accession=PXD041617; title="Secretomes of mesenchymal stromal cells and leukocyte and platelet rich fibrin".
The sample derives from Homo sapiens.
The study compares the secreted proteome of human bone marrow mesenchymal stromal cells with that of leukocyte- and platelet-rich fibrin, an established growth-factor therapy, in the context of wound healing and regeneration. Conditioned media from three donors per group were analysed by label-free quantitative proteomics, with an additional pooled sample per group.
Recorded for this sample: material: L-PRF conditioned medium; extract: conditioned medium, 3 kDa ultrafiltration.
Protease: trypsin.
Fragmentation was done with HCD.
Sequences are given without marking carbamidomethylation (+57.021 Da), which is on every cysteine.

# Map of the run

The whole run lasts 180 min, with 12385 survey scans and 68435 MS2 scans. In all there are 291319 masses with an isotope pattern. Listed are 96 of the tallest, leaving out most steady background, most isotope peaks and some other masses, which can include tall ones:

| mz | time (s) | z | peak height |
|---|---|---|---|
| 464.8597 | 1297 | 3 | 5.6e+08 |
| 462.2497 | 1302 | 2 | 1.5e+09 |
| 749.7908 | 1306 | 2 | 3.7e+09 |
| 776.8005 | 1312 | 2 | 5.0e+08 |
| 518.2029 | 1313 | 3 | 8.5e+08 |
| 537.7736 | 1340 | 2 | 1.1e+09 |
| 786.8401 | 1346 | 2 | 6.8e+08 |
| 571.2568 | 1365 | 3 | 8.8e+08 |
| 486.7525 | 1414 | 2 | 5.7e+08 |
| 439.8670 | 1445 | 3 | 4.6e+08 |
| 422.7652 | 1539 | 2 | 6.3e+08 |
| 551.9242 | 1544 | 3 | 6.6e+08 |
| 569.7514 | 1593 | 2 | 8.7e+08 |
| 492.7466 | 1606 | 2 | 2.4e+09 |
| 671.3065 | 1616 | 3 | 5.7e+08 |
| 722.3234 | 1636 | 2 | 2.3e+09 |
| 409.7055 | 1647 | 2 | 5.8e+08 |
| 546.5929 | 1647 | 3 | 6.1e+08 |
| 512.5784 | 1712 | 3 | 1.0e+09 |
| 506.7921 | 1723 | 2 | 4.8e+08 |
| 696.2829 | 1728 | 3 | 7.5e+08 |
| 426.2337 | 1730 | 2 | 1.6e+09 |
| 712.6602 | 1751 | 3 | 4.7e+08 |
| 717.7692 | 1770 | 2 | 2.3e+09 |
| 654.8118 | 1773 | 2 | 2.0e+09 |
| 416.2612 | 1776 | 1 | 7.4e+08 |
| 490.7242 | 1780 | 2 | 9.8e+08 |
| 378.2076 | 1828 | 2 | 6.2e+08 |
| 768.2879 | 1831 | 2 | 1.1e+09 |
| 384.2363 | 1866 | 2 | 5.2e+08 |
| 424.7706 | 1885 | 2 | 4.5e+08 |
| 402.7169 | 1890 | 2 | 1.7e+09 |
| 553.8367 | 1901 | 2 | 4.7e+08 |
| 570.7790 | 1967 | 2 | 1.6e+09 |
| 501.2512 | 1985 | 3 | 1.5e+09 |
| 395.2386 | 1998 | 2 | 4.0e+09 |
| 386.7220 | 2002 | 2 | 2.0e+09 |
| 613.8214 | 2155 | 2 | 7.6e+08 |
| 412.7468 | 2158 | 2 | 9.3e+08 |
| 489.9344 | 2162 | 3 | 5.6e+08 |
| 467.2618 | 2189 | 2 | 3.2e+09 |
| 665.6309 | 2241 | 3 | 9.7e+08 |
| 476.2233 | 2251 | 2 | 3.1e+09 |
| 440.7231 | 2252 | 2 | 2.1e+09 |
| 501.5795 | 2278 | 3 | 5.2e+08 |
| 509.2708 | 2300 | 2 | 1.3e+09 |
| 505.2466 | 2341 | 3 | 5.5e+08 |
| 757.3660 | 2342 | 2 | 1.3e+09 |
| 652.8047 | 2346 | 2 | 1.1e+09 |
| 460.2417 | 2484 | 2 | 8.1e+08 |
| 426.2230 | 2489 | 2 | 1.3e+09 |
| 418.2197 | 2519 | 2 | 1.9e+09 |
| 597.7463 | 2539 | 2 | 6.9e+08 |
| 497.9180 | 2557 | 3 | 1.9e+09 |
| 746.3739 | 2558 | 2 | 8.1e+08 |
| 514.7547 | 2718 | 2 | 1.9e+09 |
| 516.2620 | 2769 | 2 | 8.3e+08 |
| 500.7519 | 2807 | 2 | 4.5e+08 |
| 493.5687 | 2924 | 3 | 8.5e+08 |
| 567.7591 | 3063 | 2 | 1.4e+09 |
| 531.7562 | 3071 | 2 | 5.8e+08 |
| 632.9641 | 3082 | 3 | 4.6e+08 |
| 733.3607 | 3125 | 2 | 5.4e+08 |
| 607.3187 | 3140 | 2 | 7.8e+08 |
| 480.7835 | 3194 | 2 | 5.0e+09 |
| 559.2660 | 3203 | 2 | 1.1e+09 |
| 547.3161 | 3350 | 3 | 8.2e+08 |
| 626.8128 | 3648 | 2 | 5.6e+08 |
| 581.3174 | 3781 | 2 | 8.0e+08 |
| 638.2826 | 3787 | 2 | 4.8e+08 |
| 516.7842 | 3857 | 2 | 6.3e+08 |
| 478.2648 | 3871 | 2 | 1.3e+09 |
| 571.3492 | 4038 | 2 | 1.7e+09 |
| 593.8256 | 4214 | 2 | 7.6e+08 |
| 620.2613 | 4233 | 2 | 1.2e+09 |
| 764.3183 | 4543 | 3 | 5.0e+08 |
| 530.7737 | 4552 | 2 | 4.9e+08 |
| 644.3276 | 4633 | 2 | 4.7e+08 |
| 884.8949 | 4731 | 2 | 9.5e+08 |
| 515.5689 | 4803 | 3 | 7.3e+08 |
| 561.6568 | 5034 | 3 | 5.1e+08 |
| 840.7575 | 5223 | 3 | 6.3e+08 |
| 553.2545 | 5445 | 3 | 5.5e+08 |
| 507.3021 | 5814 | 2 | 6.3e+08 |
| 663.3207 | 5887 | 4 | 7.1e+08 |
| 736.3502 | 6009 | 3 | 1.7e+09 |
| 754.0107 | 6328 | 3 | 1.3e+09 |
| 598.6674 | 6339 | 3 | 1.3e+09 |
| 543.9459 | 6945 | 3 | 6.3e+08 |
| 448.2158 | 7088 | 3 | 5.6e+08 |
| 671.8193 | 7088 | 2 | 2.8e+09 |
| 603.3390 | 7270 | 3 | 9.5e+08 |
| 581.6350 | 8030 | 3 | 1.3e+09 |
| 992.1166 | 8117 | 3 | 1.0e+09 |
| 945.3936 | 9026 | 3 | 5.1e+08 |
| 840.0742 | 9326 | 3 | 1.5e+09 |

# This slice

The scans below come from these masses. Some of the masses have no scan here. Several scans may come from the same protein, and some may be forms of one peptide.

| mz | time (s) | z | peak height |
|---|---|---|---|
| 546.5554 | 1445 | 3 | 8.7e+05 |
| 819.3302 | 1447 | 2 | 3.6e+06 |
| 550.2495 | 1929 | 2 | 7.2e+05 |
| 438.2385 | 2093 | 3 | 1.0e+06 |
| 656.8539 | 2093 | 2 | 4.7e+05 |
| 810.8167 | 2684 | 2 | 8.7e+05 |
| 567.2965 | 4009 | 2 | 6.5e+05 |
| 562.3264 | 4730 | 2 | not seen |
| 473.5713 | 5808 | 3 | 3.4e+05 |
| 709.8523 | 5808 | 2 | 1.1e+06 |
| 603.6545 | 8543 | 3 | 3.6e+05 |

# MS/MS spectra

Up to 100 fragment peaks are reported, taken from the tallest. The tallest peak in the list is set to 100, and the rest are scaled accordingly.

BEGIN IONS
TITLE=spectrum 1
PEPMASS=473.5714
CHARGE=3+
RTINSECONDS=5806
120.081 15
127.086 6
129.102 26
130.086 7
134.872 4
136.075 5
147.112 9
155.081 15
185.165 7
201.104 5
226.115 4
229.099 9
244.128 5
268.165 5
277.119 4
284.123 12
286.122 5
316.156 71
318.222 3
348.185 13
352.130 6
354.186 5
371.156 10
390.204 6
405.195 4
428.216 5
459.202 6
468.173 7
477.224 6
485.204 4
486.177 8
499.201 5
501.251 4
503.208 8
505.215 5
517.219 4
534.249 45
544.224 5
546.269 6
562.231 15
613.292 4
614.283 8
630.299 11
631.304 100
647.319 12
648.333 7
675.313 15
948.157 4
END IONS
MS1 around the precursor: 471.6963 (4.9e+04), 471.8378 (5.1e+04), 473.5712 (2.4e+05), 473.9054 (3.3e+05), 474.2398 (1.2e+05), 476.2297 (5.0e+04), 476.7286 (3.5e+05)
First choice: GPMFELLPGESNK
Chance of being right: 0.99
Source protein: Serglycin (SRGN, P10124)
Explained peaks:
  147.11 y1
  348.19 y3
  477.22 y4
  534.25 y5
  631.30 y6
  316.16 y6(2+)
  155.08 b2
  286.12 b3
  562.23 b5
  675.31 b6
  129.10 y1-18
  130.09 y1-17
  244.13 y2-17
  517.22 y5-17
  613.29 y6-18
  614.28 y6-17
  544.22 b5-18
  127.09 a2
  647.32 a6
  201.10 int(PM-28)
  229.10 int(PM)
  268.17 int(LPG)
  277.12 int(FE)
  284.12 int(PGE)
  371.16 int(PGES)
  390.20 int(FEL)
  120.08 F immonium

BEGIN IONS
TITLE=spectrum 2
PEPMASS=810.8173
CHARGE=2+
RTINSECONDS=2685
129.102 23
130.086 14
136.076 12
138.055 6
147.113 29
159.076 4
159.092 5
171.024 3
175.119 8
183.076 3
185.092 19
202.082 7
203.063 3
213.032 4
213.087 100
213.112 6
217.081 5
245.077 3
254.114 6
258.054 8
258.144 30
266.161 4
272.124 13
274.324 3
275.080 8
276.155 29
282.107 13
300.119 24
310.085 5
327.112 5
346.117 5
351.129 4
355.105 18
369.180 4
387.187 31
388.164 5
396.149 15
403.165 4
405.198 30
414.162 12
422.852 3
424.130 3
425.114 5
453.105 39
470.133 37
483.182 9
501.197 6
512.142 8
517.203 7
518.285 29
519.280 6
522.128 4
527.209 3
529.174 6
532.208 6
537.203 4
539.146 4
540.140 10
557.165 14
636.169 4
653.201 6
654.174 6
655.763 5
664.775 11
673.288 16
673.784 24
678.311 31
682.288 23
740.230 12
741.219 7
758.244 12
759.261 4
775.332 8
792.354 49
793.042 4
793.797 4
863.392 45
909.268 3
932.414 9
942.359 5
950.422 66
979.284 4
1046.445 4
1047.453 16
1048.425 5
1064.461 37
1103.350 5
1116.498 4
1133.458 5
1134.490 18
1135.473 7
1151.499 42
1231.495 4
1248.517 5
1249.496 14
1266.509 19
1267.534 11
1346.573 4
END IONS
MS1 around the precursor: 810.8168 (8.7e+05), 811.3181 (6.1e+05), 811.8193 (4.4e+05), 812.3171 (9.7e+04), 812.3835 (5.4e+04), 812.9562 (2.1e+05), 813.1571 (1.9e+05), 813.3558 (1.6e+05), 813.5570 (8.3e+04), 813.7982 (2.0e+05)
First choice: CN(-17.03)PDSNSANCLEEK
Chance of being right: 0.35
Source protein: Serglycin (SRGN, P10124), if the peptide is right
Explained peaks:
  147.11 y1
  276.16 y2
  405.20 y3
  518.29 y4
  678.31 y5
  792.35 y6
  863.39 y7
  950.42 y8
  1064.46 y9
  1151.50 y10
  682.29 y12(2+)
  258.05 b2
  355.11 b3
  470.13 b4
  557.17 b5
  758.24 b7
  1103.35 b10
  129.10 y1-18
  130.09 y1-17
  258.14 y2-18
  387.19 y3-18
  775.33 y6-17
  932.41 y8-18
  1248.52 y11-18
  1249.50 y11-17
  673.29 y12-18(2+)
  673.78 y12-17(2+)
  453.11 b4-17
  540.14 b5-17
  653.20 b6-18
  740.23 b7-18
  741.22 b7-17
  327.11 a3
  529.17 a5
  159.08 int(SA)
  185.09 int(PD-28)
  202.08 int(SN)
  213.09 int(PD)
  275.08 int(NC)
  282.11 int(PDS-18)
  300.12 int(PDS)
  346.12 int(ANC)
  388.16 int(NCL)
  403.17 int(CLE)
  414.16 int(PDSN)
  517.20 int(NCLE)
  532.21 int(CLEE)

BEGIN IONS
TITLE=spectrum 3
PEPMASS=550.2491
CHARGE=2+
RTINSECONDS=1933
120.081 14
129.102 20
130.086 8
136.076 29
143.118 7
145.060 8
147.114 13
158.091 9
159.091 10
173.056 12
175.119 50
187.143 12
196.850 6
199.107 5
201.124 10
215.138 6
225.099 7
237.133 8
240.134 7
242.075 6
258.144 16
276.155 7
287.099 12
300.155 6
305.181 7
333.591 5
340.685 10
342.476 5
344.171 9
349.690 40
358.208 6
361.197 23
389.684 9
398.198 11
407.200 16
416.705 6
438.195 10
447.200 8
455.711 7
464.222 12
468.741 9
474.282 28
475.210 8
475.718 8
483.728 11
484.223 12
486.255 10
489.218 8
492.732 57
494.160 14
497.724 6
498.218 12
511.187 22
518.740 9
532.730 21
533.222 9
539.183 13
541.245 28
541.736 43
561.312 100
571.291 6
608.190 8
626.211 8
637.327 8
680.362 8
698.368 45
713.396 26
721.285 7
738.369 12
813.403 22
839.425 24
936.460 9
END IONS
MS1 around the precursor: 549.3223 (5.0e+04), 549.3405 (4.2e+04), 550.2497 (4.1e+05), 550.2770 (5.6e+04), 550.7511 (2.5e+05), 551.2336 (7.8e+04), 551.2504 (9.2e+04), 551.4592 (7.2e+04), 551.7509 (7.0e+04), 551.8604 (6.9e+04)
First choice: DGNDHSLWR
Chance of being right: 0.99
Source protein: Complement C2 (C2, P06681)
Explained peaks:
  175.12 y1
  361.20 y2
  474.28 y3
  561.31 y4
  698.37 y5
  349.69 y5(2+)
  813.40 y6
  407.20 y6(2+)
  464.22 y7(2+)
  492.73 y8(2+)
  173.06 b2
  287.10 b3
  539.18 b5
  626.21 b6
  158.09 y1-17
  344.17 y2-17
  680.36 y5-18
  340.69 y5-18(2+)
  398.20 y6-18(2+)
  455.71 y7-17(2+)
  483.73 y8-18(2+)
  484.22 y8-17(2+)
  721.29 b7-18
  145.06 a2
  511.19 a5
  541.25 prec-18(2+)
  541.74 prec-17(2+)
  201.12 int(SL)
  225.10 int(HS)
  159.09 W immonium

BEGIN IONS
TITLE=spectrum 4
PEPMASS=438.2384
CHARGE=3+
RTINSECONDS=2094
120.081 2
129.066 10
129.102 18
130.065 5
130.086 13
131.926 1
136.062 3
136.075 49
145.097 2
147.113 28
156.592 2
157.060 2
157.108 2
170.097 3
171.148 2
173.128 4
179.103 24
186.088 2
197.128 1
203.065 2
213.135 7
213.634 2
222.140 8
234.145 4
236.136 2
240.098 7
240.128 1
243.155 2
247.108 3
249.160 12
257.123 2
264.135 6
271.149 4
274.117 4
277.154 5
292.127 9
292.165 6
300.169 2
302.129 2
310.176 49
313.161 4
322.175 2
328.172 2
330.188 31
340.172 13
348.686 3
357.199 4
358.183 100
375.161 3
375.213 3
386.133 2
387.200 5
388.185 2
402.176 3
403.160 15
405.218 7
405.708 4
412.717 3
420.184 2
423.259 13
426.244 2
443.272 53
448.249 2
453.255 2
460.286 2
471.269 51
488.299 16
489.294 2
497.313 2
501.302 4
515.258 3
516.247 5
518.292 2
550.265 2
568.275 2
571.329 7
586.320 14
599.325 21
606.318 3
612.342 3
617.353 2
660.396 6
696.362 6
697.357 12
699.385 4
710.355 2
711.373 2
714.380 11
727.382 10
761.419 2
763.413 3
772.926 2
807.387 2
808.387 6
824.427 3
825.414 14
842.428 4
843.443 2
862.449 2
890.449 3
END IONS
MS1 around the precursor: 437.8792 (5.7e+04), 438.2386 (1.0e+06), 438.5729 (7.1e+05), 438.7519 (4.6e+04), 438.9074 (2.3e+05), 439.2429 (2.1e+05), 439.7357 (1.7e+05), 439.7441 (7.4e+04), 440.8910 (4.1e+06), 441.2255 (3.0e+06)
First choice: RGGSIQQYIYK
Chance of being right: 0.99
Source protein: Proteoglycan 4 (PRG4, Q92954)
Explained peaks:
  147.11 y1
  310.18 y2
  423.26 y3
  586.32 y4
  714.38 y5
  842.43 y6
  271.15 b3
  358.18 b4
  471.27 b5
  236.14 b5(2+)
  599.33 b6
  300.17 b6(2+)
  727.38 b7
  890.45 b8
  129.10 y1-18
  130.09 y1-17
  292.17 y2-18
  697.36 y5-17
  825.41 y6-17
  340.17 b4-18
  453.26 b5-18
  710.36 b7-17
  243.16 a3
  330.19 a4
  443.27 a5
  571.33 a6
  699.39 a7
  862.45 a8
  249.16 int(YI-28)
  257.12 int(QQ)
  264.14 int(QY-28)
  277.15 int(YI)
  292.13 int(QY)
  420.18 int(QQY)
  568.28 int(QYIY)
  136.08 Y immonium

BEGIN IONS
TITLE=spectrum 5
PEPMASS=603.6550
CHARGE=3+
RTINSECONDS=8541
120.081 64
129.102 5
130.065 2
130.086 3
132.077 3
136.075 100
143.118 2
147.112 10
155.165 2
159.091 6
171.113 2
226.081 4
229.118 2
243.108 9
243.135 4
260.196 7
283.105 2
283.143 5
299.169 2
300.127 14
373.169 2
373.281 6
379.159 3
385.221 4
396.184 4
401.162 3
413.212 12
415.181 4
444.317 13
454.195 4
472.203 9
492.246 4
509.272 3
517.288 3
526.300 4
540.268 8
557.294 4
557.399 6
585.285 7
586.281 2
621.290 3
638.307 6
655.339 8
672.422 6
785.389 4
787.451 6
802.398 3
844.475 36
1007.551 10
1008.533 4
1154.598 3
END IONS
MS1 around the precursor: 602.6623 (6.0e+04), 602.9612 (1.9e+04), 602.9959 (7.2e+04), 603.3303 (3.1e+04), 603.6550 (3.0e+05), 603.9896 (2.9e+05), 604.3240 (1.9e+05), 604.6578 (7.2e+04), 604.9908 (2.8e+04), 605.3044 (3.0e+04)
First choice: NQGILEFYGDDIALLK
Chance of being right: 0.99
Source protein: Complement C2 (C2, P06681)
Explained peaks:
  147.11 y1
  260.20 y2
  373.28 y3
  444.32 y4
  557.40 y5
  672.42 y6
  787.45 y7
  844.48 y8
  1007.55 y9
  1154.60 y10
  243.11 b2
  300.13 b3
  413.21 b4
  526.30 b5
  655.34 b6
  802.40 b7
  129.10 y1-18
  130.09 y1-17
  385.22 y7-18(2+)
  226.08 b2-17
  283.11 b3-17
  396.18 b4-17
  509.27 b5-17
  638.31 b6-17
  785.39 b7-17
  143.12 int(GI-28)
  171.11 int(GI)
  229.12 int(DI)
  299.17 int(QGI)
  401.16 int(GDDI)
  415.18 int(DDIA)
  120.08 F immonium
  136.08 Y immonium

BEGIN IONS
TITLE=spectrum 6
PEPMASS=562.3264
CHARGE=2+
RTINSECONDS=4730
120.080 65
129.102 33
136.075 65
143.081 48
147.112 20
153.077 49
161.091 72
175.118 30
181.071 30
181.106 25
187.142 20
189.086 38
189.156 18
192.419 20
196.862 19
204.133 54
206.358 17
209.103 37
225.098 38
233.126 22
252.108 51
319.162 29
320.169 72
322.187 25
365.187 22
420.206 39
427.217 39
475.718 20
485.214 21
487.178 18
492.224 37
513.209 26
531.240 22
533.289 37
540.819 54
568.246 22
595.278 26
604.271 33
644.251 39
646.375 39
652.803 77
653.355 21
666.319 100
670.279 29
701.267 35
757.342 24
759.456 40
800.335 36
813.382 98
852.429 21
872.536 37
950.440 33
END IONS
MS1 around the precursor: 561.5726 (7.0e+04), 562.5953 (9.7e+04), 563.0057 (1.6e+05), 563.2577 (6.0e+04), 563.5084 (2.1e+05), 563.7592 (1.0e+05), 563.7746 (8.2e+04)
First choice: (+43.01)-HAIILLTDGK
Chance of being right: 0.90
Source protein: Complement C2 (C2, P06681)
Explained peaks:
  147.11 y1
  204.13 y2
  319.16 y3
  420.21 y4
  533.29 y5
  646.38 y6
  759.46 y7
  872.54 y8
  181.07 b1
  252.11 b2
  365.19 b3
  129.10 y1-18
  153.08 a1

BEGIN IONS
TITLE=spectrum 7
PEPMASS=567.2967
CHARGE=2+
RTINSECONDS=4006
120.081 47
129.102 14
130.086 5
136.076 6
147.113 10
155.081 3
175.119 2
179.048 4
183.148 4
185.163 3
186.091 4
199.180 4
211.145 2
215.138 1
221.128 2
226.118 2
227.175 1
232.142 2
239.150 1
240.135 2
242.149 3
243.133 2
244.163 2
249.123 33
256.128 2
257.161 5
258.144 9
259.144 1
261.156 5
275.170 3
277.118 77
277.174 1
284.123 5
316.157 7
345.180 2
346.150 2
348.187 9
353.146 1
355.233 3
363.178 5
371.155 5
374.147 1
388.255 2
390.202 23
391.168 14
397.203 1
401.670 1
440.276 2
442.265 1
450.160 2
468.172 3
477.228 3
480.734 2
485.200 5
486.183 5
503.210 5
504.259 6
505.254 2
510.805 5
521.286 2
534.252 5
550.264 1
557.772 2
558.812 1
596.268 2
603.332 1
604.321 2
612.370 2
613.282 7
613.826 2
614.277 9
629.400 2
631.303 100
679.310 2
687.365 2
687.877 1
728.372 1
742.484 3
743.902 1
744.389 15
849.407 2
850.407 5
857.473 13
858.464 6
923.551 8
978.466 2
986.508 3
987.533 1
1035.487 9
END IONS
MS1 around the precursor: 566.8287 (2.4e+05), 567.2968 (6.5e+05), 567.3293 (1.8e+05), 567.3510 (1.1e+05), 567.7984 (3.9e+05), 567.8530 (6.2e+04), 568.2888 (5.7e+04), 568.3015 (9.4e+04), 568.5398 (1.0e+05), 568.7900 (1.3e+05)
Against scan 1, this peptide measures about 285.11 Da lighter. Recurring here: that scan's y1, y3, y4, y5, y6 and y6(2+). Moved by the same mass: scan 1's b5 to 277.12 (b2 here), b6 to 390.20 (b3 here).
First choice: FELLPGESNK
Chance of being right: 0.99
Source protein: Serglycin (SRGN, P10124)
Explained peaks:
  147.11 y1
  261.16 y2
  348.19 y3
  477.23 y4
  534.25 y5
  631.30 y6
  316.16 y6(2+)
  744.39 y7
  857.47 y8
  986.51 y9
  277.12 b2
  390.20 b3
  129.10 y1-18
  130.09 y1-17
  614.28 y6-17
  249.12 a2
  155.08 int(PG)
  183.15 int(LP-28)
  199.18 int(LL-28)
  211.15 int(LP)
  215.14 int(EL-28)
  227.18 int(LL)
  243.13 int(EL)
  284.12 int(PGE)
  371.16 int(PGES)
  485.20 int(PGESN)
  120.08 F immonium

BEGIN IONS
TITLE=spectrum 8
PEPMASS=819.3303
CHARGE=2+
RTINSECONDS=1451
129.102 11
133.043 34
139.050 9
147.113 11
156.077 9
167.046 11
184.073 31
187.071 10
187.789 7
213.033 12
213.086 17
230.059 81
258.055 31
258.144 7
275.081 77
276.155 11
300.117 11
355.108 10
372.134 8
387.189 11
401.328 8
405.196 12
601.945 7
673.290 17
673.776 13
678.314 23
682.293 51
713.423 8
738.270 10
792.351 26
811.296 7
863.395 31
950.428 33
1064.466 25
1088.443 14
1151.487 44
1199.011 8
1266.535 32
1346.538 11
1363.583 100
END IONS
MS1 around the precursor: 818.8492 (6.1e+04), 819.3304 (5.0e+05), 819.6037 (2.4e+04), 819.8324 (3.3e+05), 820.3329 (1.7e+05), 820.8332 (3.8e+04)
First choice: CNPDSNSANCLEEK
Chance of being right: 0.99
Source protein: Serglycin (SRGN, P10124)
Explained peaks:
  147.11 y1
  276.16 y2
  405.20 y3
  678.31 y5
  792.35 y6
  863.40 y7
  950.43 y8
  1064.47 y9
  1151.49 y10
  1266.54 y11
  1363.58 y12
  682.29 y12(2+)
  275.08 b2
  372.13 b3
  129.10 y1-18
  258.14 y2-18
  387.19 y3-18
  1346.54 y12-17
  673.29 y12-18(2+)
  673.78 y12-17(2+)
  258.06 b2-17
  355.11 b3-17
  133.04 a1
  213.09 int(PD)
  300.12 int(PDS)

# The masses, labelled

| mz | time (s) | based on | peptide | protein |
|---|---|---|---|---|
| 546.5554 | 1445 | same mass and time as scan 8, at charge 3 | CNPDSNSANCLEEK | SRGN |
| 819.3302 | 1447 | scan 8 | CNPDSNSANCLEEK | SRGN |
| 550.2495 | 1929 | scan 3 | DGNDHSLWR | C2 |
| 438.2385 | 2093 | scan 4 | RGGSIQQYIYK | PRG4 |
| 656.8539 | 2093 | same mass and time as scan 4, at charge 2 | RGGSIQQYIYK | PRG4 |
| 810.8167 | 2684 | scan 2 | CN(-17.03)PDSNSANCLEEK (only a guess) | SRGN, if the peptide is right |
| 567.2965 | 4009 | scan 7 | FELLPGESNK | SRGN |
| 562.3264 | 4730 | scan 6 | (+43.01)-HAIILLTDGK | C2 |
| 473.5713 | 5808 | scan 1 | GPMFELLPGESNK | SRGN |
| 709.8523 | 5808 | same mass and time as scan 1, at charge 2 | GPMFELLPGESNK | SRGN |
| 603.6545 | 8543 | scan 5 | NQGILEFYGDDIALLK | C2 |

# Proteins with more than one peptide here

- Scans 1, 7 and 8: 3 peptides of Serglycin (SRGN, P10124). These scans cover residues 40-66 of its 158 residues. Scan 2 may belong here too.
- Scans 3, 5 and 6: 3 peptides of Complement C2 (C2, P06681). These scans cover residues 369-378, 511-519 and 551-566 of its 752 residues.